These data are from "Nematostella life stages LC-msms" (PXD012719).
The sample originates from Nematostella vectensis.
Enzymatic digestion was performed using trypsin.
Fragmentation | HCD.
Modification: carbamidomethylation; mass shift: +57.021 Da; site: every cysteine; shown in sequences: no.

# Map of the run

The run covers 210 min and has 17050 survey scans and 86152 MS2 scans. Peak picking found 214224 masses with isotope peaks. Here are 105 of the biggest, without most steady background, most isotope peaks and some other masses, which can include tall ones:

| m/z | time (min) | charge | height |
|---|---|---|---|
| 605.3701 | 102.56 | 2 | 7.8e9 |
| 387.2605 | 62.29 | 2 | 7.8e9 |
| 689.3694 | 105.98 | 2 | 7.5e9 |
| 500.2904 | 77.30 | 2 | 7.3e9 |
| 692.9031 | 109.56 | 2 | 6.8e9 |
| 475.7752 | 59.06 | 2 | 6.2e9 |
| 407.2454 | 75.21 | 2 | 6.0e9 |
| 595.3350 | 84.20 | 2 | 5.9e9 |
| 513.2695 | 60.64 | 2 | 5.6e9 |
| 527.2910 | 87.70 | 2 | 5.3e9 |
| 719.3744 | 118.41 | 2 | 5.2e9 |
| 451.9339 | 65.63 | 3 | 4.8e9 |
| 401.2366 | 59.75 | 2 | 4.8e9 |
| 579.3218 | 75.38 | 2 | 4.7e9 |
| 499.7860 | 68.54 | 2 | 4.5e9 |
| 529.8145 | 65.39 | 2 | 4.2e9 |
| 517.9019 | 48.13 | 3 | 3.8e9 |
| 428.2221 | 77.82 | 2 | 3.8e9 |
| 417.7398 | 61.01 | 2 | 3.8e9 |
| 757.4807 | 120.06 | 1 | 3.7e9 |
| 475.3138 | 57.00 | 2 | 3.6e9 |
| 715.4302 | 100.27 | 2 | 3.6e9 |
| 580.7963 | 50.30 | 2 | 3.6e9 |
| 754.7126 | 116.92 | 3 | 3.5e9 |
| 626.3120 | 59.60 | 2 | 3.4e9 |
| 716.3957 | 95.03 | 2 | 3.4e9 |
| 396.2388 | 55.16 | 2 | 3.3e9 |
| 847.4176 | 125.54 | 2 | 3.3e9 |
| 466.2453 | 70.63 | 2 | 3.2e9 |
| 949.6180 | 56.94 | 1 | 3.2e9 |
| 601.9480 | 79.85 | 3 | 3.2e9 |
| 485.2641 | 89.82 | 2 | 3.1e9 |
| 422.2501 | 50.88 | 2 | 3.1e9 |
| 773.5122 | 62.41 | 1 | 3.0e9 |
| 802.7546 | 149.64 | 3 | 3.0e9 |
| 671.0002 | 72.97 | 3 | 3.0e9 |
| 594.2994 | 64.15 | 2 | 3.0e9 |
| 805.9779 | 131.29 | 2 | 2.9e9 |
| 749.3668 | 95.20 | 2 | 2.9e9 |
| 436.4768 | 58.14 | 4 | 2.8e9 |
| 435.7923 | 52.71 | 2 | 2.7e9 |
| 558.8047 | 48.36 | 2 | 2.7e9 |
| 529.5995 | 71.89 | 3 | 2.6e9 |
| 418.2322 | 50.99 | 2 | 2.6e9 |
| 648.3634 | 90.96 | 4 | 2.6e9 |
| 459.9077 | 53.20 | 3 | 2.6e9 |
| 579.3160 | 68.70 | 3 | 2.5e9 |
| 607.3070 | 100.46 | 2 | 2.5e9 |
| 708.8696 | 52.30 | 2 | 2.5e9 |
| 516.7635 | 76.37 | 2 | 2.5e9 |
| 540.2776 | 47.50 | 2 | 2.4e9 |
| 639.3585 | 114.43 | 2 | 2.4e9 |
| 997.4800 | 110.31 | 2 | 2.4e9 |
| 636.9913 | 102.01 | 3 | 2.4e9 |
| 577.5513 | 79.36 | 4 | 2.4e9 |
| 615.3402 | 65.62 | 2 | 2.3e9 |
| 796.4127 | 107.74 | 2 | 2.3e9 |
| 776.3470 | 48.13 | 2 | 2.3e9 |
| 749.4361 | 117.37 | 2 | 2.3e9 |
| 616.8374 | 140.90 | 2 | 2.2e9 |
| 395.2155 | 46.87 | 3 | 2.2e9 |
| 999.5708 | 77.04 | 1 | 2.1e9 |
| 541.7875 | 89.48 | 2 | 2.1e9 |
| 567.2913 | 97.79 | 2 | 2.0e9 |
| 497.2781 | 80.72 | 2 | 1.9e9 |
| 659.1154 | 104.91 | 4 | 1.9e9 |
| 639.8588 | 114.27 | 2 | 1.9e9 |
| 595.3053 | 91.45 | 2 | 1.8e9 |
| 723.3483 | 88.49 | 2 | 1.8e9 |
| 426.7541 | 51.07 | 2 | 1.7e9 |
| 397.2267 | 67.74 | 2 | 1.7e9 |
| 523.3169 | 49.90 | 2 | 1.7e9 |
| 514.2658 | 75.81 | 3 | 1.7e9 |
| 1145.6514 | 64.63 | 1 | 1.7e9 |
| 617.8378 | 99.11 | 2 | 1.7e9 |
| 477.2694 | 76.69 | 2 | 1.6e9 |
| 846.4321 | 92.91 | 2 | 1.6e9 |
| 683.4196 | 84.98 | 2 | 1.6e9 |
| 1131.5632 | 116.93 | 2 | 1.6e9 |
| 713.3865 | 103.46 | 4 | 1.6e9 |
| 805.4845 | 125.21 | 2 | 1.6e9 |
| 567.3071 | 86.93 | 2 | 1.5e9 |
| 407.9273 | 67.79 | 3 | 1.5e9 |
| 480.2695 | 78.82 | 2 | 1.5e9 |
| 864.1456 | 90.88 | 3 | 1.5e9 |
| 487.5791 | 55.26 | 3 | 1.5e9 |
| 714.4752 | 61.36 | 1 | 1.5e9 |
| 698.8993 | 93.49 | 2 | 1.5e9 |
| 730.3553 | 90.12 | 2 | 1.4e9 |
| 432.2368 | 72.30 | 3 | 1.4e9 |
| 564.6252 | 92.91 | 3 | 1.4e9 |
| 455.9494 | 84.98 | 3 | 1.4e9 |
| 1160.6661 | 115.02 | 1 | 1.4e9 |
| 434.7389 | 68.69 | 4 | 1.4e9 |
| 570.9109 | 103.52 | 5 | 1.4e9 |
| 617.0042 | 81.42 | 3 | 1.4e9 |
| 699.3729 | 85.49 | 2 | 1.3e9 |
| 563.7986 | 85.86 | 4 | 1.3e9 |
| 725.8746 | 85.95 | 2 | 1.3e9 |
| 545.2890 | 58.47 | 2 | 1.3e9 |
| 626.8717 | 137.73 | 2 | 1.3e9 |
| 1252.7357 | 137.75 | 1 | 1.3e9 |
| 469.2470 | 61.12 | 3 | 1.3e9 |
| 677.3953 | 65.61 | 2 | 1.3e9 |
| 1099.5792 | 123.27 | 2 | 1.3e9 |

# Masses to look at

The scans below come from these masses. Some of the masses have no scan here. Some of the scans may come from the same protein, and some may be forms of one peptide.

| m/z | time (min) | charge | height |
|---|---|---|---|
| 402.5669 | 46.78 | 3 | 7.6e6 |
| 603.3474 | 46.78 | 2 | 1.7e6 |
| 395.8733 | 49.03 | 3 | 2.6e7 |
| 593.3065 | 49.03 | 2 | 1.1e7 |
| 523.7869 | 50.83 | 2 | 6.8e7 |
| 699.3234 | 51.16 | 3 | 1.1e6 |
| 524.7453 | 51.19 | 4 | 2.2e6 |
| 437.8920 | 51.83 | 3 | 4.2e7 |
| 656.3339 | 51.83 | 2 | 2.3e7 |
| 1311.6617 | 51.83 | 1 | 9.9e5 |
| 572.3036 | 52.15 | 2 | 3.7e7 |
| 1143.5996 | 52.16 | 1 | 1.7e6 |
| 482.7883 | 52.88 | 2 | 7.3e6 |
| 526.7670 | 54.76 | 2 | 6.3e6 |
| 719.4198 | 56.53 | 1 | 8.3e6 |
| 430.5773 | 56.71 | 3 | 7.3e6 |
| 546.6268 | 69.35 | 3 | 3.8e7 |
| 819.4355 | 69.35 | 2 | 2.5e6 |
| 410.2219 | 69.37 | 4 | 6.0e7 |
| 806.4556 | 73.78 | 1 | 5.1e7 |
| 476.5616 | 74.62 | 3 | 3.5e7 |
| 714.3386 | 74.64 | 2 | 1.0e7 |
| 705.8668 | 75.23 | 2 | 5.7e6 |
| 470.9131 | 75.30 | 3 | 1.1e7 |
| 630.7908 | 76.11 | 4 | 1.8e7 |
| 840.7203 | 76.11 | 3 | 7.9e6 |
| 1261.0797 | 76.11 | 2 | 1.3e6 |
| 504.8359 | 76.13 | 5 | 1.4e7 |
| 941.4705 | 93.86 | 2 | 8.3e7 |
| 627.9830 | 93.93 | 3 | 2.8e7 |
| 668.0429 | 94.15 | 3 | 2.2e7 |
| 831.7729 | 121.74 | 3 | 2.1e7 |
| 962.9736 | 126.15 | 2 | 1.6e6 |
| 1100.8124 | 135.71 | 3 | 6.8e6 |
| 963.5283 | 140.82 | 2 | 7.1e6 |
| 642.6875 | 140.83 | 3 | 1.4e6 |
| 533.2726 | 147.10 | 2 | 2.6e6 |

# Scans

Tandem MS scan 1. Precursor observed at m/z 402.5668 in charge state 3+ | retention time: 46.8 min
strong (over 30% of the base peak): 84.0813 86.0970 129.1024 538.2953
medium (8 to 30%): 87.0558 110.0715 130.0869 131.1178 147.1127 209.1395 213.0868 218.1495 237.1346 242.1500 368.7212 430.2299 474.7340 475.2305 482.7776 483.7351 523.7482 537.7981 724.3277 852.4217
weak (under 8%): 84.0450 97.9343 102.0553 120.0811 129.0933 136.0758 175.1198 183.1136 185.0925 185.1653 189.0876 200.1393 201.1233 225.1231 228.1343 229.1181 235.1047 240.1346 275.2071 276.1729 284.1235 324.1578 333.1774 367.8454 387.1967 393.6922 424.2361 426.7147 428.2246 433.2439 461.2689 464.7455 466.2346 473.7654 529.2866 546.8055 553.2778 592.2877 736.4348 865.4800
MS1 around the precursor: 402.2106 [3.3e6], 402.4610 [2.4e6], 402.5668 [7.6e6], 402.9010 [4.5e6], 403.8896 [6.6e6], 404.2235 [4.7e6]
Suggested sequence: IQVEFKGEKK
Assignment confidence: 99%
From: Uncharacterized protein (NEMVEDRAFT_v1g189485, A7SG65)
Peak identities:
84.0450 → E-H2O immonium
84.0813 → K-NH3 immonium
86.0970 → L/I immonium
102.0553 → E immonium
120.0811 → F immonium
129.1024 → y1-H2O
130.0869 → y1-NH3
147.1127 → y1
225.1231 → b2-NH3
242.1500 → b2
275.2071 → y2
368.7212 → y6(2+)
424.2361 → y7-H2O(2+)
433.2439 → y7(2+)
461.2689 → y4
482.7776 → y8(2+)
537.7981 → y9-H2O(2+)
538.2953 → y9-NH3(2+)
546.8055 → y9(2+)
736.4348 → y6
865.4800 → y7
Likely interfering peptide: HVQTEEKNPLPDAK (4+), giving y2 218.1495, b2 237.1346, y3 333.1774, y4 430.2299, b6 724.3277, b7 852.4217

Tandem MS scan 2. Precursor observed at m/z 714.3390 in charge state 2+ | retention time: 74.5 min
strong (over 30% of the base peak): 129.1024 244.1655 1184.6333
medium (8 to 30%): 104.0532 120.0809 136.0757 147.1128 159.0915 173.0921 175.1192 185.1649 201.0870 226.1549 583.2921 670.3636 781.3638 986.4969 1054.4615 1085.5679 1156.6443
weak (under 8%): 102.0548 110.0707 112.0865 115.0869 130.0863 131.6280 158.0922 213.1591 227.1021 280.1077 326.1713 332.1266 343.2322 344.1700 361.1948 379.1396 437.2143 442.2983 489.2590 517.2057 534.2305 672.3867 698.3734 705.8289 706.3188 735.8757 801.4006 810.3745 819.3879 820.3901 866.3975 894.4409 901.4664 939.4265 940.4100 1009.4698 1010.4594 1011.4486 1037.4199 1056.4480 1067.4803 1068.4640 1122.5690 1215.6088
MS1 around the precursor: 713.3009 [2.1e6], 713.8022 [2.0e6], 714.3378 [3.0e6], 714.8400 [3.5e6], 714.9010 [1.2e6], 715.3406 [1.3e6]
Suggested sequence: FDRDIYEQWR
Assignment confidence: 99%
From: 60S ribosomal protein L10 (NEMVEDRAFT_v1g178746, A7RJH6)
Peak identities:
102.0548 → E immonium
112.0865 → R-NH3 immonium
120.0809 → F immonium
136.0757 → Y immonium
158.0922 → y1-NH3
159.0915 → W immonium
175.1192 → y1
344.1700 → y2-NH3
361.1948 → y2
489.2590 → y3
517.2057 → b4-NH3
534.2305 → b4
583.2921 → y8(2+)
705.8289 → prec-NH3(2+)
781.3638 → y5
810.3745 → b6
894.4409 → y6
939.4265 → b7
1009.4698 → y7
1067.4803 → b8

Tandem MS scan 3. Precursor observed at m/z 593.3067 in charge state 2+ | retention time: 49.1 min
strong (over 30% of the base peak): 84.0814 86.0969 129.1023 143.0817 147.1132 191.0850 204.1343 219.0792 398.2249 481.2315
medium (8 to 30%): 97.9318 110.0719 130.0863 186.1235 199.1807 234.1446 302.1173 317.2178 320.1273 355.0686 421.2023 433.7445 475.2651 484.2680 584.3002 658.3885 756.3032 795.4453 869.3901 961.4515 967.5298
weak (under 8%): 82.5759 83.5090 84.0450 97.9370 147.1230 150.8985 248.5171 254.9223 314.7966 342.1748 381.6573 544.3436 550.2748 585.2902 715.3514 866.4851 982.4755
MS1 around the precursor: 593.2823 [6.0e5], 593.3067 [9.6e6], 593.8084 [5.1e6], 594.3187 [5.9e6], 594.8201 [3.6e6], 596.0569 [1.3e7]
Suggested sequence: SMTAHNNLLGK
Assignment confidence: 99%
From: Uncharacterized protein (NEMVEDRAFT_v1g189485, A7SG65)
Peak identities:
84.0814 → K-NH3 immonium
86.0969 → L/I immonium
110.0719 → H immonium
129.1023 → y1-H2O
130.0863 → y1-NH3
147.1132 → y1
186.1235 → y2-H2O
191.0850 → a2
204.1343 → y2
219.0792 → b2
302.1173 → b3-H2O
317.2178 → y3
320.1273 → b3
342.1748 → int NNL
398.2249 → y7(2+)
433.7445 → y8(2+)
475.2651 → y9-H2O(2+)
484.2680 → y9(2+)
544.3436 → y5
584.3002 → prec-H2O(2+)
658.3885 → y6
756.3032 → b7
795.4453 → y7
866.4851 → y8
869.3901 → b8
967.5298 → y9
982.4755 → b9

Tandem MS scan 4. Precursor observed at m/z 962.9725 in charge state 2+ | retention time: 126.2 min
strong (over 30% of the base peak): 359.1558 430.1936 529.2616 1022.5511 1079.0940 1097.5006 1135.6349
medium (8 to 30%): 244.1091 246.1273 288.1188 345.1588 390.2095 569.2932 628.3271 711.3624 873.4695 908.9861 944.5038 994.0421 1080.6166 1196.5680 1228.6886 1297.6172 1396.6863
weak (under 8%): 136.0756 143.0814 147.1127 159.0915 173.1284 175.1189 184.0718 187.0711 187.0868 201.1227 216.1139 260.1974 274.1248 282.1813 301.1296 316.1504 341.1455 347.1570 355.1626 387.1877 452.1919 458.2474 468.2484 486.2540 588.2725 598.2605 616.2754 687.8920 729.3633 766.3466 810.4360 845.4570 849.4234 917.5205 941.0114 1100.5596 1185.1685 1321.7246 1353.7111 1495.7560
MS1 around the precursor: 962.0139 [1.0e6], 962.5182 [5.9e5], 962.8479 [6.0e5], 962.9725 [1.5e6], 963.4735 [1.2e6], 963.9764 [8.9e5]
Suggested sequence: [Carbamyl]-VTDAVVTVPAYFNDSQR
Assignment confidence: 85%
From: Uncharacterized protein (NEMVEDRAFT_v1g189485, A7SG65)
Peak identities:
136.0756 → Y immonium
143.0814 → b1
173.1284 → int VT-CO
175.1189 → y1
187.0711 → int DA
201.1227 → int VT
288.1188 → int TDA
341.1455 → b3-H2O
359.1558 → b3
387.1877 → int TDAV
390.2095 → y3
430.1936 → b4
529.2616 → b5
628.3271 → b6
711.3624 → b7-H2O
766.3466 → y6
810.4360 → b8-H2O
1097.5006 → y9
1196.5680 → y10
1297.6172 → y11
1396.6863 → y12
1495.7560 → y13

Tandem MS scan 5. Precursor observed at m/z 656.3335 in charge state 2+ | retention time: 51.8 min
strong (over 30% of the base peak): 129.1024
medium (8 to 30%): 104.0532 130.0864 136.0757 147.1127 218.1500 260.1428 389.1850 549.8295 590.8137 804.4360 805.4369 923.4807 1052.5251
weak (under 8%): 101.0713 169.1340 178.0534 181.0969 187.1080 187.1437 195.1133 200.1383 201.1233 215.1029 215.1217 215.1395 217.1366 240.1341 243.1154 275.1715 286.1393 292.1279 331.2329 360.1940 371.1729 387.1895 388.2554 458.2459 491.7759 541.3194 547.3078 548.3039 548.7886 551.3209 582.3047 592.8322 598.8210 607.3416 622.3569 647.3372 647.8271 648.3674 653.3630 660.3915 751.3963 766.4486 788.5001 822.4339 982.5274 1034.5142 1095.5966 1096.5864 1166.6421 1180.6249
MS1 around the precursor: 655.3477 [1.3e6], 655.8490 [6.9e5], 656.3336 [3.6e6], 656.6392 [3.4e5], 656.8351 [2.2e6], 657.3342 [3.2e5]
Suggested sequence: MKETAEAYLGAK
Assignment confidence: 99%
From: Uncharacterized protein (NEMVEDRAFT_v1g189485, A7SG65)
Peak identities:
104.0532 → M immonium
129.1024 → y1-H2O
130.0864 → y1-NH3
136.0757 → Y immonium
147.1127 → y1
200.1383 → y2-H2O
201.1233 → y2-NH3
218.1500 → y2
243.1154 → b2-NH3
260.1428 → b2
275.1715 → y3
371.1729 → b3-H2O
388.2554 → y4
389.1850 → b3
551.3209 → y5
582.3047 → y11-NH3(2+)
590.8137 → y11(2+)
622.3569 → y6
647.8271 → prec-NH3(2+)
751.3963 → y7
822.4339 → y8
923.4807 → y9
1034.5142 → y10-H2O
1052.5251 → y10
1180.6249 → y11

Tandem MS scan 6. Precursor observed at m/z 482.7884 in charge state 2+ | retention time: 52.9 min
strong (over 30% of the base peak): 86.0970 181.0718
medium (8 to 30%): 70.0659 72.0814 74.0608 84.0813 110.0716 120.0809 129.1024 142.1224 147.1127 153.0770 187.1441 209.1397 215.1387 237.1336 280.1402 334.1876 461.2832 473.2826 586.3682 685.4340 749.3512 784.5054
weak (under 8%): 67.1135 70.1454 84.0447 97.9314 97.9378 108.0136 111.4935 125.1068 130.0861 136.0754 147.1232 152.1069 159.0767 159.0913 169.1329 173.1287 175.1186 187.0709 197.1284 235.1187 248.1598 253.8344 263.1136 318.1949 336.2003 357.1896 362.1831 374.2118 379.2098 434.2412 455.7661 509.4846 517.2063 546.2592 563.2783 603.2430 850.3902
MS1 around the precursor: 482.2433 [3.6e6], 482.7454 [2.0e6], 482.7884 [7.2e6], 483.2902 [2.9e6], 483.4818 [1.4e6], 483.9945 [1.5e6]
Suggested sequence: [Carbamyl]-HVVVGLAAR
Assignment confidence: 85%
From: Uncharacterized protein (NEMVEDRAFT_v1g167407, A7S7J1)
Peak identities:
72.0814 → V immonium
86.0970 → L/I immonium
110.0716 → H immonium
153.0770 → a1
175.1186 → y1
181.0718 → b1
280.1402 → b2
379.2098 → b3
586.3682 → y6
685.4340 → y7
784.5054 → y8

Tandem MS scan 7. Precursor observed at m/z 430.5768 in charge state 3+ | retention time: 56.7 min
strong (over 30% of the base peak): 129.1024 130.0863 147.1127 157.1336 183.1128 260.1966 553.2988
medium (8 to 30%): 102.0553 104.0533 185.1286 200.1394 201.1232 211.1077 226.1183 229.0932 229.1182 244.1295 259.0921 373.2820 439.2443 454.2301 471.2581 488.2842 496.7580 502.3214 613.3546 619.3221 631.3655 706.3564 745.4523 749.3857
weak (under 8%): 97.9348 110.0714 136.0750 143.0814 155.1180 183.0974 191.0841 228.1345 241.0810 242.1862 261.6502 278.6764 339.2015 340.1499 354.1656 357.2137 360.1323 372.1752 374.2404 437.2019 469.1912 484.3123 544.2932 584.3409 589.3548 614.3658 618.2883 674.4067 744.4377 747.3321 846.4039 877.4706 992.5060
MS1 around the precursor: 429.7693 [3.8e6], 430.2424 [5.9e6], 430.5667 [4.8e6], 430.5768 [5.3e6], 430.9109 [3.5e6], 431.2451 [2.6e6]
Suggested sequence: AILDKCTEVLK
Assignment confidence: 99%
From: Uncharacterized protein (NEMVEDRAFT_v1g189485, A7SG65)
Peak identities:
102.0553 → E immonium
129.1024 → y1-H2O
130.0863 → y1-NH3
147.1127 → y1
157.1336 → a2
185.1286 → b2
201.1232 → int LD-CO
229.1182 → int LD
242.1862 → y2-H2O
244.1295 → int DK
260.1966 → y2
357.2137 → int LDK
439.2443 → y7(2+)
496.7580 → y8(2+)
544.2932 → y9-H2O(2+)
553.2988 → y9(2+)
589.3548 → y5
749.3857 → y6
992.5060 → y8

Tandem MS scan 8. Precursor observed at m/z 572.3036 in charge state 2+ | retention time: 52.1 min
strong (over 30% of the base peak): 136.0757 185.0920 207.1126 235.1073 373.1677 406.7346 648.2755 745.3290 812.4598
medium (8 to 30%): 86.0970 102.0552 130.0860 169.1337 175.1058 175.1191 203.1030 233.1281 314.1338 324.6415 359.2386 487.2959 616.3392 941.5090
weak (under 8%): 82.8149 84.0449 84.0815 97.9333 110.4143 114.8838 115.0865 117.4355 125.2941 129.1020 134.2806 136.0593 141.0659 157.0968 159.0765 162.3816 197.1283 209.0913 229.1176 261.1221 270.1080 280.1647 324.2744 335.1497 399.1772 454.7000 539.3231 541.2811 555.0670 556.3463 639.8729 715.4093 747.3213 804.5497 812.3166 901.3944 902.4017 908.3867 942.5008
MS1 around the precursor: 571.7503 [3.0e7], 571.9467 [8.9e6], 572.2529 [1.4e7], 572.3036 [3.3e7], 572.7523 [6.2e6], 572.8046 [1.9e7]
Suggested sequence: TTEPVEQAIR
Assignment confidence: 99%
From: Uncharacterized protein (NEMVEDRAFT_v1g189485, A7SG65)
Peak identities:
84.0449 → E-H2O immonium
86.0970 → L/I immonium
102.0552 → E immonium
175.1058 → a2
175.1191 → y1
185.0920 → b2-H2O
203.1030 → b2
314.1338 → b3-H2O
359.2386 → y3
406.7346 → y7(2+)
487.2959 → y4
616.3392 → y5
715.4093 → y6
812.4598 → y7
941.5090 → y8

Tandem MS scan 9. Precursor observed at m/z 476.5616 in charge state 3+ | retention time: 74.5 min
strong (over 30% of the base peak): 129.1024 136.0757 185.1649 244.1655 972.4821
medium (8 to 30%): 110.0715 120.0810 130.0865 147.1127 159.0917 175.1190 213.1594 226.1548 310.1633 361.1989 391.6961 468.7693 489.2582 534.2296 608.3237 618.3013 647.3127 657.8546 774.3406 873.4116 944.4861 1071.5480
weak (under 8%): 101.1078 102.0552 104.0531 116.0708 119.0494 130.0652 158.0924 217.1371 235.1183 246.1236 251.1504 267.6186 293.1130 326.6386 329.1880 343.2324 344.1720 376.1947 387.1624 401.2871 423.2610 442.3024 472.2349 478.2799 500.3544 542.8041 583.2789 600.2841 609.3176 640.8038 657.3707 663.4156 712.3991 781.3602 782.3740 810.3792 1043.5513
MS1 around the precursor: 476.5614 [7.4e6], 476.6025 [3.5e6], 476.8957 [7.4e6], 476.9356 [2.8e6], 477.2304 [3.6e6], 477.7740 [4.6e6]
Same neutral mass as scan 2, in a different charge state and at about the same time. Shared peaks include that scan's b4, b6, y1, y2, y3 and y5.
Suggested sequence: FDRDIYEQWR
Assignment confidence: 99%
From: 60S ribosomal protein L10 (NEMVEDRAFT_v1g178746, A7RJH6)
Peak identities:
102.0552 → E immonium
120.0810 → F immonium
136.0757 → Y immonium
158.0924 → y1-NH3
159.0917 → W immonium
175.1190 → y1
267.6186 → b4(2+)
344.1720 → y2-NH3
361.1989 → y2
387.1624 → int DRD
472.2349 → y3-NH3
489.2582 → y3
534.2296 → b4
600.2841 → y4-H2O
618.3013 → y4
640.8038 → y9(2+)
647.3127 → b5
781.3602 → y5
810.3792 → b6

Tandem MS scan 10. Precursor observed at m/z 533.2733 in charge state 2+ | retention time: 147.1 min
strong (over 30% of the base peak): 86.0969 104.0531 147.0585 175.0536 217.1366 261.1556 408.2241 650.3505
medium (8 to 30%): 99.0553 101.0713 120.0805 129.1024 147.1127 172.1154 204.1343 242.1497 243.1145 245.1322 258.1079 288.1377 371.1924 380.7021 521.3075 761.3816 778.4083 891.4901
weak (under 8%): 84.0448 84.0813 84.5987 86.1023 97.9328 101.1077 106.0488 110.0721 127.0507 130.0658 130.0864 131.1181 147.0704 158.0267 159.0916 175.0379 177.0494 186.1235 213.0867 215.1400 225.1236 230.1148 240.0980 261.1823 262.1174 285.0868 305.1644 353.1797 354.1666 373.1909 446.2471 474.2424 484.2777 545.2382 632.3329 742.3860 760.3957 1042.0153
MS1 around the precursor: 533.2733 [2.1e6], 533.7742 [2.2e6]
Suggested sequence: [Carbamyl]-MLQELFGGK
Assignment confidence: 90%
From: Uncharacterized protein (NEMVEDRAFT_v1g189485, A7SG65)
Peak identities:
84.0448 → E-H2O immonium
84.0813 → K-NH3 immonium
86.0969 → L/I immonium
101.0713 → Q immonium
101.1077 → K immonium
104.0531 → M immonium
120.0805 → F immonium
129.1024 → y1-H2O
130.0864 → y1-NH3
147.0585 → a1
147.1127 → y1
175.0536 → b1
186.1235 → y2-H2O
204.1343 → y2
230.1148 → int QE-CO
240.0980 → int QE-H2O
242.1497 → int LQ
258.1079 → int QE
261.1556 → y3
262.1174 → int FGG
288.1377 → b2
353.1797 → int LQE-H2O
371.1924 → int LQE
380.7021 → y7-H2O(2+)
408.2241 → y4
446.2471 → y8(2+)
484.2777 → int LQEL
521.3075 → y5
545.2382 → b4
650.3505 → y6
760.3957 → y7-H2O
761.3816 → y7-NH3
778.4083 → y7
891.4901 → y8

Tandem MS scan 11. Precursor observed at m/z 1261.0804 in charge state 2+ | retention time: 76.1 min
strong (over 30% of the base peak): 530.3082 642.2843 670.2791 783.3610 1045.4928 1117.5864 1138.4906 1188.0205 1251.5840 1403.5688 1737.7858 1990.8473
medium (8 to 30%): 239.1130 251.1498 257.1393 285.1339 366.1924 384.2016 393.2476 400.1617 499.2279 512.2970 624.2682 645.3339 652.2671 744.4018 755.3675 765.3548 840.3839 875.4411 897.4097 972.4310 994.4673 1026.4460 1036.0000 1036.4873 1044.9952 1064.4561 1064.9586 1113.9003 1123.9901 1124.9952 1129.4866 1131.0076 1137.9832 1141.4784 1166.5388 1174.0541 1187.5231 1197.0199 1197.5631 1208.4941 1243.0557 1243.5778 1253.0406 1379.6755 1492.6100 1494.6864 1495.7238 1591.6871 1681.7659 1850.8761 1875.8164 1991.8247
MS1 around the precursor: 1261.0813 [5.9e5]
Suggested sequence: STAGDTHLGGEDFDNKMVDHFVK isolated at M+1
Assignment confidence: 99%
From: Uncharacterized protein (NEMVEDRAFT_v1g189485, A7SG65)
Peak identities:
239.1130 → int TH
251.1498 → int HL
257.1393 → int HF-CO
285.1339 → int HF
384.2016 → int HFV
393.2476 → y3
400.1617 → int DHF
499.2279 → int VDHF
512.2970 → y4-H2O
530.3082 → y4
642.2843 → a7
645.3339 → y5
652.2671 → b7-H2O
670.2791 → b7
744.4018 → y6
755.3675 → a8
765.3548 → b8-H2O
783.3610 → b8
840.3839 → b9
875.4411 → y7
897.4097 → b10
994.4673 → y17(2+)
1026.4460 → b11
1036.4873 → y18-NH3(2+)
1044.9952 → y18(2+)
1045.4928 → y18(2+) M+1
1064.4561 → b20(2+)
1064.9586 → b20(2+) M+1
1117.5864 → y9
1129.4866 → b21-NH3(2+)
1131.0076 → y20(2+)
1137.9832 → b21(2+)
1138.4906 → b21(2+) M+1
1141.4784 → b12
1166.5388 → y21(2+)
1187.5231 → b22(2+)
1188.0205 → b22(2+) M+1
1251.5840 → prec-H2O(2+)
1379.6755 → y11
1403.5688 → b14
1494.6864 → y12
1737.7858 → y15
1850.8761 → y16
1875.8164 → b18
1990.8473 → b19

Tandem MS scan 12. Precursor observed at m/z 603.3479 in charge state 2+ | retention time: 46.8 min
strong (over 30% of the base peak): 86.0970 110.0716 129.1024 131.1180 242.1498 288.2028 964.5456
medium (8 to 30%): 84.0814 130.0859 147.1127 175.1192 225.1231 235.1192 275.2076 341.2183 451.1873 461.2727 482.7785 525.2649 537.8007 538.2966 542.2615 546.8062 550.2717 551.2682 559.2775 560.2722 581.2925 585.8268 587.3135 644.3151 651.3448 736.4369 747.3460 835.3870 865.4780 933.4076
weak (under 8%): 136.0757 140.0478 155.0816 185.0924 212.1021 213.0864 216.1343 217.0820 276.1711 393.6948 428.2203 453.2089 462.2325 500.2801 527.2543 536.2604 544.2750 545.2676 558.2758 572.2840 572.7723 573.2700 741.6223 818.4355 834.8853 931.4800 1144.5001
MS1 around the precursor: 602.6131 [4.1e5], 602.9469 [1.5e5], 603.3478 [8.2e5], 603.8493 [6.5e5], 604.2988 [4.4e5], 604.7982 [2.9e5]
Same neutral mass as scan 1, at another charge and at about the same time. Recurring here: scan 1's b2, y1, y2, y4, y6, y7, y8(2+) and y9(2+).
Suggested sequence: IQVEFKGEKK
Assignment confidence: 99%
From: Uncharacterized protein (NEMVEDRAFT_v1g189485, A7SG65)
Peak identities:
84.0814 → K-NH3 immonium
86.0970 → L/I immonium
129.1024 → y1-H2O
130.0859 → y1-NH3
147.1127 → y1
225.1231 → b2-NH3
242.1498 → b2
275.2076 → y2
341.2183 → b3
461.2727 → y4
462.2325 → int EFKG
482.7785 → y8(2+)
537.8007 → y9-H2O(2+)
538.2966 → y9-NH3(2+)
546.8062 → y9(2+)
736.4369 → y6
865.4780 → y7
931.4800 → b8
964.5456 → y8

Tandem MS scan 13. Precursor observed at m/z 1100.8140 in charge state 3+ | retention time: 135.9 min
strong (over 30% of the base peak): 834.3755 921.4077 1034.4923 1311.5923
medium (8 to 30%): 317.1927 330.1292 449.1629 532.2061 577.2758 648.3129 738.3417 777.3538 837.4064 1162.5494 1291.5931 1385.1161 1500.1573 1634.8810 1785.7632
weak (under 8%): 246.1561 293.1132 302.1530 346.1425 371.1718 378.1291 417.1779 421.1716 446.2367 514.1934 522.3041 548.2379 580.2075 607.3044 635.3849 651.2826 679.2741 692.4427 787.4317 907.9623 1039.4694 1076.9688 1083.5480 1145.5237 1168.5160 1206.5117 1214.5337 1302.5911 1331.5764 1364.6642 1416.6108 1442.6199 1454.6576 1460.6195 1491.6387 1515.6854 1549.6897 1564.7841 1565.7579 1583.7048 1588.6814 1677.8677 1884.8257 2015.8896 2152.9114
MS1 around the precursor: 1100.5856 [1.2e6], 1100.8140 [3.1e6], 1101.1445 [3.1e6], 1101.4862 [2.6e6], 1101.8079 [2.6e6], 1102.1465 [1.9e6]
Suggested sequence: AMVDDFPLCVHMVSDEYEQLSGEAMEAAR
Assignment confidence: 99%
From: 60S ribosomal protein L10 (NEMVEDRAFT_v1g178746, A7RJH6)
Peak identities:
246.1561 → y2
293.1132 → int EY
302.1530 → b3
317.1927 → y3
330.1292 → int VDD
346.1425 → int MVD
371.1718 → int PLC
378.1291 → int DDF
417.1779 → b4
421.1716 → int YEQ
446.2367 → y4
514.1934 → b5-H2O
532.2061 → b5
577.2758 → y5
607.3044 → int PLCVH
648.3129 → y6
651.2826 → a6
679.2741 → b6
738.3417 → int PLCVHM
777.3538 → y7
834.3755 → y8
921.4077 → y9
1034.4923 → y10
1076.9688 → y19(2+)
1145.5237 → y11-NH3
1162.5494 → y11
1206.5117 → y21(2+)
1291.5931 → y12
1311.5923 → y23(2+)
1385.1161 → y24(2+)
1416.6108 → b12
1442.6199 → y25(2+)
1454.6576 → y13
1491.6387 → y26-NH3(2+)
1500.1573 → y26(2+)
1515.6854 → b13
1549.6897 → y27(2+)
1583.7048 → y14
1785.7632 → y16
1884.8257 → y17
2152.9114 → y19

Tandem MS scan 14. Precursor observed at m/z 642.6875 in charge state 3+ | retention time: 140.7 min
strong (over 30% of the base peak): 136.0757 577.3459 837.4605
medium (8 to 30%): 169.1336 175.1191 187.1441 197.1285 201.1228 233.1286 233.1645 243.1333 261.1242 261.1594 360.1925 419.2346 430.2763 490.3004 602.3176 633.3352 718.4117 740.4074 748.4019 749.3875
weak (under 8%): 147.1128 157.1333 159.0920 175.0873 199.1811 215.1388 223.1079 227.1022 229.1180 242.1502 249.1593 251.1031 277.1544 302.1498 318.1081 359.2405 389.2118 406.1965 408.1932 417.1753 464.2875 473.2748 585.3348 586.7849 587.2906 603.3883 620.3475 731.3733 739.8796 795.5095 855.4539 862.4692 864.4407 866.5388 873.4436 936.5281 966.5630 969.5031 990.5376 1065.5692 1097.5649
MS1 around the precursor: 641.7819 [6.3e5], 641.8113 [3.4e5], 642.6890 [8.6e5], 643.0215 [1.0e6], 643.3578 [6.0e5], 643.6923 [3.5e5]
Suggested sequence: FLQPVYLEVPYFAALR
Assignment confidence: 99%
From: ZU5 domain-containing protein (NEMVEDRAFT_v1g92223, A7RSW5)
Peak identities:
136.0757 → Y immonium
169.1336 → int PV-CO
175.1191 → y1
197.1285 → int PV
201.1228 → int EV-CO
215.1388 → int LE-CO
229.1180 → int EV
233.1286 → int PY-CO
233.1645 → a2
242.1502 → int LQ
243.1333 → int LE
249.1593 → int YL-CO
261.1242 → int PY
261.1594 → b2
277.1544 → int YL
359.2405 → y3
360.1925 → int PVY
406.1965 → int YLE
408.1932 → int PYF
419.2346 → y7(2+)
430.2763 → y4
473.2748 → int PVYL
577.3459 → y5
585.3348 → b5
602.3176 → int PVYLE
731.3733 → b6-NH3
740.4074 → y6
748.4019 → b6
837.4605 → y7
936.5281 → y8
990.5376 → b8
1065.5692 → y9

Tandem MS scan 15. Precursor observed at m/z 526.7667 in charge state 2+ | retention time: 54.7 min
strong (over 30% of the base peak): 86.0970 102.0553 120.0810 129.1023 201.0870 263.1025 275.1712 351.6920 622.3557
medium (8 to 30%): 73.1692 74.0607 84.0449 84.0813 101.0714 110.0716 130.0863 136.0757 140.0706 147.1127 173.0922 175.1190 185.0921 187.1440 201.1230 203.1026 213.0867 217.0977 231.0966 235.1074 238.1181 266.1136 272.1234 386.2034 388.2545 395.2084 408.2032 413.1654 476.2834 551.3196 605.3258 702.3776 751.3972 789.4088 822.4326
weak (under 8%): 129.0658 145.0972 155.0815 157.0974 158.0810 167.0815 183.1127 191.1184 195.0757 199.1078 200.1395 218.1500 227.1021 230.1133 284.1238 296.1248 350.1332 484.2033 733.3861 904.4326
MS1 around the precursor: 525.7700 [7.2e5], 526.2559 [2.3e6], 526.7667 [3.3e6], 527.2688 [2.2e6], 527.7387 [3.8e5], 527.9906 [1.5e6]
Compared with scan 5, the neutral mass is about 259.13 Da lighter. The peaks in common include scan 5's y1, y2, y3, y4, y5, y6, y7 and y8.
Suggested sequence: ETAEAYLGAK
Assignment confidence: 99%
From: Uncharacterized protein (NEMVEDRAFT_v1g189485, A7SG65)
Peak identities:
74.0607 → T immonium
84.0449 → E-H2O immonium
84.0813 → K-NH3 immonium
86.0970 → L/I immonium
102.0553 → a1
129.1023 → y1-H2O
130.0863 → y1-NH3
136.0757 → Y immonium
147.1127 → y1
200.1395 → y2-H2O
201.1230 → y2-NH3
203.1026 → a2
213.0867 → b2-H2O
218.1500 → y2
231.0966 → b2
272.1234 → int AEA
275.1712 → y3
284.1238 → b3-H2O
388.2545 → y4
413.1654 → b4-H2O
484.2033 → b5-H2O
551.3196 → y5
605.3258 → y6-NH3
622.3557 → y6
733.3861 → y7-H2O
751.3972 → y7
822.4326 → y8

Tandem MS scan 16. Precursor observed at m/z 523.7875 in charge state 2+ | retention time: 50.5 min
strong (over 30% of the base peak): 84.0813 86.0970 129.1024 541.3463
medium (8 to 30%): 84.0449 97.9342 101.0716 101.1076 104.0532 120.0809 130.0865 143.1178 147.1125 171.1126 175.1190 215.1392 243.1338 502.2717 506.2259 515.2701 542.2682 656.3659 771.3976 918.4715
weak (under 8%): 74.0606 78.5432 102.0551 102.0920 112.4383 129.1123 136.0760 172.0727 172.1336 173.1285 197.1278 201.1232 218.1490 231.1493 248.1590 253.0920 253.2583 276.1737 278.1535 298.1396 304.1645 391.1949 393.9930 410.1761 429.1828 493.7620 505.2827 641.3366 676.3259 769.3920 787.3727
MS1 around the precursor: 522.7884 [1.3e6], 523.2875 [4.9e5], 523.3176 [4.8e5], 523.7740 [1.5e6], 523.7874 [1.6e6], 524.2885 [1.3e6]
Suggested sequence: KFDDPVVAR
Assignment confidence: 99%
From: Uncharacterized protein (NEMVEDRAFT_v1g189485, A7SG65)
Peak identities:
84.0813 → K-NH3 immonium
101.1076 → a1
120.0809 → F immonium
129.1123 → R immonium
175.1190 → y1
276.1737 → b2
391.1949 → b3
506.2259 → b4
515.2701 → prec-NH3(2+)
541.3463 → y5
656.3659 → y6
771.3976 → y7
918.4715 → y8

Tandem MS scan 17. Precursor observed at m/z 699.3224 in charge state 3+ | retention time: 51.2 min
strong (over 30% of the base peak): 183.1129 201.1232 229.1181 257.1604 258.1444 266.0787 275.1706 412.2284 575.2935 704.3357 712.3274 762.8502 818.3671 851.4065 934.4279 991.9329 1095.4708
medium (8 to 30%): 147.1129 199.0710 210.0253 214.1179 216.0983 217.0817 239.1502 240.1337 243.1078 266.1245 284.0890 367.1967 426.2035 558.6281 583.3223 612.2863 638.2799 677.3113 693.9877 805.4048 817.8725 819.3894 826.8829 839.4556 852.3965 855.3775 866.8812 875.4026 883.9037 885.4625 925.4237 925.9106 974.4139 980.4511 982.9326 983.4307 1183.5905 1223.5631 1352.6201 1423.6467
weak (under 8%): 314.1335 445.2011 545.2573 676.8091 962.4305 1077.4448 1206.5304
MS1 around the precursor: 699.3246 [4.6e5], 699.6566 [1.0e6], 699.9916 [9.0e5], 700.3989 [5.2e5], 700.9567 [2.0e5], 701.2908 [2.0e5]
Suggested sequence: LDTNQTAEKDEFEYHQK
Assignment confidence: 99%
From: Uncharacterized protein (NEMVEDRAFT_v1g189485, A7SG65)
Peak identities:
147.1129 → y1
199.0710 → int DT-H2O
201.1232 → a2
216.0983 → int TN
217.0817 → int DT
229.1181 → b2
243.1078 → int NQ
257.1604 → y2-H2O
258.1444 → y2-NH3
266.1245 → int HQ
275.1706 → y2
412.2284 → y3
426.2035 → y6(2+)
445.2011 → int TNQT
575.2935 → y4
612.2863 → y9(2+)
676.8091 → y10(2+)
677.3113 → y10(2+) M+1
704.3357 → y5
712.3274 → y11(2+)
762.8502 → y12(2+)
817.8725 → y13-H2O(2+)
818.3671 → y13-NH3(2+)
826.8829 → y13(2+)
851.4065 → y6
855.3775 → b8-H2O
883.9037 → y14(2+)
925.4237 → y15-H2O(2+)
925.9106 → y15-NH3(2+)
934.4279 → y15(2+)
962.4305 → y7-H2O
980.4511 → y7
982.9326 → y16-H2O(2+)
983.4307 → y16-NH3(2+)
991.9329 → y16(2+)
1095.4708 → y8
1206.5304 → y9-NH3
1223.5631 → y9
1352.6201 → y10
1423.6467 → y11

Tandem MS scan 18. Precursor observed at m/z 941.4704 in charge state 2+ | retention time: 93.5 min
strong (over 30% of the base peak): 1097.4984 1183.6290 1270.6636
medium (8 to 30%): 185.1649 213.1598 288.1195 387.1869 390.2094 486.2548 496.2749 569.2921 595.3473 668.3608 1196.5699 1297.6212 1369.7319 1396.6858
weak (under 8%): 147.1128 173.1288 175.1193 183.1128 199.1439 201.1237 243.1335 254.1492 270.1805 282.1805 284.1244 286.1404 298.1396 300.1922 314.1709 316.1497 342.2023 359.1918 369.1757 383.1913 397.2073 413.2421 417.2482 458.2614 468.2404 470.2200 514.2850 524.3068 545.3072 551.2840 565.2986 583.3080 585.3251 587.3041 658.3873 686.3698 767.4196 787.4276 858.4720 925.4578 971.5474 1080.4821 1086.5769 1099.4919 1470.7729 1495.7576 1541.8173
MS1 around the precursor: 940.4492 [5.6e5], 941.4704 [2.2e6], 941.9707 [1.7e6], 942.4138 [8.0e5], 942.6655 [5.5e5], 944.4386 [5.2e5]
Against scan 4, the neutral mass is about 43.00 Da lighter. The peaks in common include scan 4's y1, y3, y9, y10, y11, y12 and y13. Shifted by that mass: that scan's b3 to 316.1497, b4 to 387.1869, b5 to 486.2548, b6 to 585.3251.
Suggested sequence: VTDAVVTVPAYFNDSQR
Assignment confidence: 99%
From: Uncharacterized protein (NEMVEDRAFT_v1g189485, A7SG65)
Peak identities:
173.1288 → a2
175.1193 → y1
183.1128 → b2-H2O
199.1439 → int VV
201.1237 → b2
270.1805 → int AVV
282.1805 → int VVT-H2O
286.1404 → int DAV
288.1195 → int TDA
298.1396 → b3-H2O
300.1922 → int VVT
316.1497 → b3
359.1918 → a4
369.1757 → b4-H2O
387.1869 → b4
390.2094 → y3
458.2614 → a5
468.2404 → b5-H2O
486.2548 → b5
585.3251 → b6
668.3608 → b7-H2O
686.3698 → b7
1080.4821 → y9-NH3
1097.4984 → y9
1196.5699 → y10
1297.6212 → y11
1396.6858 → y12
1495.7576 → y13

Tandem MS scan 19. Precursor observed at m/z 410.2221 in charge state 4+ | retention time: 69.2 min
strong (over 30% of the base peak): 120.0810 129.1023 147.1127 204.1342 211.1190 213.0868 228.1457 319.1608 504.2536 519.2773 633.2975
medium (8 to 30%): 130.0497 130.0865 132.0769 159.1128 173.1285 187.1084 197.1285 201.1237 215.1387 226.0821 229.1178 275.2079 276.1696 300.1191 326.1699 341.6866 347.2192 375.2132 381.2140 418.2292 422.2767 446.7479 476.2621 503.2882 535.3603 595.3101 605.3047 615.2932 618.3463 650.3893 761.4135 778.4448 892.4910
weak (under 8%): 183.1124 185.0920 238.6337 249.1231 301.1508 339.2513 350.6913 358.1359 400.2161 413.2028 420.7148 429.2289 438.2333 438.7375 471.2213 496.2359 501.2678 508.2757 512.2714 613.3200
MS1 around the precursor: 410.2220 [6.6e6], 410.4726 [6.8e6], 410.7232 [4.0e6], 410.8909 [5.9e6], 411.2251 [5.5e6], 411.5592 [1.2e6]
Suggested sequence: ARFEELNQDLFKK
Assignment confidence: 99%
From: Uncharacterized protein (NEMVEDRAFT_v1g189485, A7SG65)
Peak identities:
120.0810 → F immonium
129.1023 → y1-H2O
130.0865 → y1-NH3
147.1127 → y1
201.1237 → int DL-CO
211.1190 → b2-NH3
228.1457 → b2
229.1178 → int DL
275.2079 → y2
276.1696 → int FK
347.2192 → a3
358.1359 → int NQD
375.2132 → b3
381.2140 → y6-NH3(2+)
422.2767 → y3
438.2333 → y7-NH3(2+)
446.7479 → y7(2+)
471.2213 → int LNQD
476.2621 → a4
503.2882 → y8(2+)
504.2536 → b4
535.3603 → y4
605.3047 → a5
615.2932 → b5-H2O
633.2975 → b5
650.3893 → y5
761.4135 → y6-NH3
778.4448 → y6
892.4910 → y7

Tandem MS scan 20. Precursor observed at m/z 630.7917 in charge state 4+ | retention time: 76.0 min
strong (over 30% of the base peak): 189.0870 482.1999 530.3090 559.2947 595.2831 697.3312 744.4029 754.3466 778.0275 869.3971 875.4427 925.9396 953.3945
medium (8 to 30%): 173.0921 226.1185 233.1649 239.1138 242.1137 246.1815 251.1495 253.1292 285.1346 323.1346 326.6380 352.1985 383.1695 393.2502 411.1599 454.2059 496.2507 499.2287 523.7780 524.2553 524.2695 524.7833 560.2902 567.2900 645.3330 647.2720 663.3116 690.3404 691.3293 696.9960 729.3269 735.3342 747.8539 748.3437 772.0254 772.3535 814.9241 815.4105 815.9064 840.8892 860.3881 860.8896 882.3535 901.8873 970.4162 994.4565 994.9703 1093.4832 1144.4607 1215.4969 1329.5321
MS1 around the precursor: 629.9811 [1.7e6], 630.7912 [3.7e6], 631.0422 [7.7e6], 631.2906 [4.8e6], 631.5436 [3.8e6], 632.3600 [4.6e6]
Suggested sequence: STAGDTHLGGEDFDNKMVDHFVK
Assignment confidence: 99%
From: Uncharacterized protein (NEMVEDRAFT_v1g189485, A7SG65)
Peak identities:
173.0921 → int TA
189.0870 → b2
239.1138 → int TH
242.1137 → b3-H2O
246.1815 → y2
251.1495 → int HL
285.1346 → int HF
326.6380 → b7-H2O(2+)
352.1985 → int THL
393.2502 → y3
411.1599 → int GDTH
499.2287 → int VDHF
530.3090 → y4
559.2947 → y9(2+)
645.3330 → y5
663.3116 → y17(3+)
690.3404 → y11(2+)
696.9960 → y18(3+)
697.3312 → y18(3+) M+1
735.3342 → y19(3+)
744.4029 → y6
747.8539 → y12(2+)
754.3466 → y20(3+)
778.0275 → y21(3+)
840.8892 → y14(2+)
860.3881 → y15-H2O(2+)
860.8896 → y15-NH3(2+)
869.3971 → y15(2+)
875.4427 → y7
925.9396 → y16(2+)
994.4565 → y17(2+)

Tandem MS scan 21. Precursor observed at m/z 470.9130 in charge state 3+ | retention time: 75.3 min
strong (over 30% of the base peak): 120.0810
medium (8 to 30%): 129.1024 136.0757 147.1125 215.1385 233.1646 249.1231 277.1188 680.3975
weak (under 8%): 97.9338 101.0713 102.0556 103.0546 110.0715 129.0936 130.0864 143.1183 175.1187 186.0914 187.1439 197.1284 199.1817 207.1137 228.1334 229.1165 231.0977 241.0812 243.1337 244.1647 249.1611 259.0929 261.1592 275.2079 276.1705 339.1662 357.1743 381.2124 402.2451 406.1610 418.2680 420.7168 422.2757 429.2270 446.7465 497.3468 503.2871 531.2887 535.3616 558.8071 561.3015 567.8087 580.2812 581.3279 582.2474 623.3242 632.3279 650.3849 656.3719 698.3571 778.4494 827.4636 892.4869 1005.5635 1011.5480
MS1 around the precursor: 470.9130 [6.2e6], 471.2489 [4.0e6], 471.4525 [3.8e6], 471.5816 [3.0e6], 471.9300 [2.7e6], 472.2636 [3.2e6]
Against scan 19, the neutral mass is about 227.14 Da lighter. The peaks in common include scan 19's y2, y3, y4, y5, y6, y7, y7(2+) and y8(2+). Shifted by that mass: that scan's b4 to 277.1188 (b2 here), b5 to 406.1610 (b3 here).
Suggested sequence: FEELNQDLFKK
Assignment confidence: 99%
From: Uncharacterized protein (NEMVEDRAFT_v1g189485, A7SG65)
Peak identities:
101.0713 → Q immonium
102.0556 → E immonium
120.0810 → F immonium
129.1024 → y1-H2O
130.0864 → y1-NH3
147.1125 → y1
215.1385 → int EL-CO
228.1334 → int LN
229.1165 → int DL
231.0977 → int EE-CO
233.1646 → int LF-CO
241.0812 → int EE-H2O
243.1337 → int EL
249.1231 → a2
259.0929 → int EE
261.1592 → int LF
275.2079 → y2
276.1705 → int FK
277.1188 → b2
339.1662 → int ELN-H2O
357.1743 → int ELN
381.2124 → y6-NH3(2+)
406.1610 → b3
422.2757 → y3
446.7465 → y7(2+)
503.2871 → y8(2+)
535.3616 → y4
558.8071 → y9-H2O(2+)
567.8087 → y9(2+)
623.3242 → y10-H2O(2+)
632.3279 → y10(2+)
650.3849 → y5
778.4494 → y6
892.4869 → y7
1005.5635 → y8

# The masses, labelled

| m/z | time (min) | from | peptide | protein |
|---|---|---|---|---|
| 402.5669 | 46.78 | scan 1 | IQVEFKGEKK | Uncharacterized protein (A7SG65) |
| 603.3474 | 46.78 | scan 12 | IQVEFKGEKK | Uncharacterized protein (A7SG65) |
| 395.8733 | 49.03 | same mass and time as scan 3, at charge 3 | SMTAHNNLLGK | Uncharacterized protein (A7SG65) |
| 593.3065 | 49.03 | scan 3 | SMTAHNNLLGK | Uncharacterized protein (A7SG65) |
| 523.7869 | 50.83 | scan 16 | KFDDPVVAR | Uncharacterized protein (A7SG65) |
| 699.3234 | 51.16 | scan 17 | LDTNQTAEKDEFEYHQK | Uncharacterized protein (A7SG65) |
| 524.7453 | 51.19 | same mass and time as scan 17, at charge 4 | LDTNQTAEKDEFEYHQK | Uncharacterized protein (A7SG65) |
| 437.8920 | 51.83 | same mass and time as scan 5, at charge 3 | MKETAEAYLGAK | Uncharacterized protein (A7SG65) |
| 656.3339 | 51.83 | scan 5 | MKETAEAYLGAK | Uncharacterized protein (A7SG65) |
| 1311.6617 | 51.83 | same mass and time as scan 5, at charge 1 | MKETAEAYLGAK | Uncharacterized protein (A7SG65) |
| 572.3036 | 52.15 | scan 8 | TTEPVEQAIR | Uncharacterized protein (A7SG65) |
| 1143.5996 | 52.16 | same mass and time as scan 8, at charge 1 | TTEPVEQAIR | Uncharacterized protein (A7SG65) |
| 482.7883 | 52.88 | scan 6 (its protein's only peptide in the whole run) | [Carbamyl]-HVVVGLAAR | Uncharacterized protein (A7S7J1) (rests on one peptide) |
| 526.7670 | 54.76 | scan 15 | ETAEAYLGAK | Uncharacterized protein (A7SG65) |
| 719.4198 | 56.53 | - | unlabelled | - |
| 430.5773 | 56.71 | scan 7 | AILDKCTEVLK | Uncharacterized protein (A7SG65) |
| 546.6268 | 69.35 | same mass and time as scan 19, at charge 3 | ARFEELNQDLFKK | Uncharacterized protein (A7SG65) |
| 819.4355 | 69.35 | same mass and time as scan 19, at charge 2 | ARFEELNQDLFKK | Uncharacterized protein (A7SG65) |
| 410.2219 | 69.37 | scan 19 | ARFEELNQDLFKK | Uncharacterized protein (A7SG65) |
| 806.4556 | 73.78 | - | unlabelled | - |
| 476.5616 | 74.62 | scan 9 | FDRDIYEQWR | 60S ribosomal protein L10 (A7RJH6) |
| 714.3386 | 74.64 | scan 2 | FDRDIYEQWR | 60S ribosomal protein L10 (A7RJH6) |
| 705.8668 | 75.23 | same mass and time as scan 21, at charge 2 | FEELNQDLFKK | Uncharacterized protein (A7SG65) |
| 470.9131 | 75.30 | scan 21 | FEELNQDLFKK | Uncharacterized protein (A7SG65) |
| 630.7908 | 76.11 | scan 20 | STAGDTHLGGEDFDNKMVDHFVK | Uncharacterized protein (A7SG65) |
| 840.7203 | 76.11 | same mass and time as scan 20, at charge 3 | STAGDTHLGGEDFDNKMVDHFVK | Uncharacterized protein (A7SG65) |
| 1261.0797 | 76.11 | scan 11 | STAGDTHLGGEDFDNKMVDHFVK isolated at M+1 | Uncharacterized protein (A7SG65) |
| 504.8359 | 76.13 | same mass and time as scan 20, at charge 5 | STAGDTHLGGEDFDNKMVDHFVK | Uncharacterized protein (A7SG65) |
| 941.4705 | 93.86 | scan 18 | VTDAVVTVPAYFNDSQR | Uncharacterized protein (A7SG65) |
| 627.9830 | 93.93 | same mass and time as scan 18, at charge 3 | VTDAVVTVPAYFNDSQR | Uncharacterized protein (A7SG65) |
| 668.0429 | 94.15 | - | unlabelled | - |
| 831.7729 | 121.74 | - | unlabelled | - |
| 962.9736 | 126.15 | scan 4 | [Carbamyl]-VTDAVVTVPAYFNDSQR | Uncharacterized protein (A7SG65) |
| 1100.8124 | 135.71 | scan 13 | AMVDDFPLCVHMVSDEYEQLSGEAMEAAR | 60S ribosomal protein L10 (A7RJH6) |
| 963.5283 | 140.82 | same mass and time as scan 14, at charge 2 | FLQPVYLEVPYFAALR | ZU5 domain-containing protein (A7RSW5) |
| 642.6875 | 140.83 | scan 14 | FLQPVYLEVPYFAALR | ZU5 domain-containing protein (A7RSW5) |
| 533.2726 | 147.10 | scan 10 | [Carbamyl]-MLQELFGGK | Uncharacterized protein (A7SG65) |

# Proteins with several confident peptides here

- Scans 1, 3, 4, 5, 7, 8, 10, 11, 12, 15, 16, 17, 18, 19, 20 and 21: 13 peptides of Uncharacterized protein (NEMVEDRAFT_v1g189485, A7SG65). These scans cover residues 77-85, 103-112, 127-155, 221-243, 300-322, 351-359, 450-460, 571-581 and 583-599 of its 655 residues.
- Scans 2, 9 and 13: 2 peptides of 60S ribosomal protein L10 (NEMVEDRAFT_v1g178746, A7RJH6). These scans cover residues 41-69 and 176-185 of its 214 residues.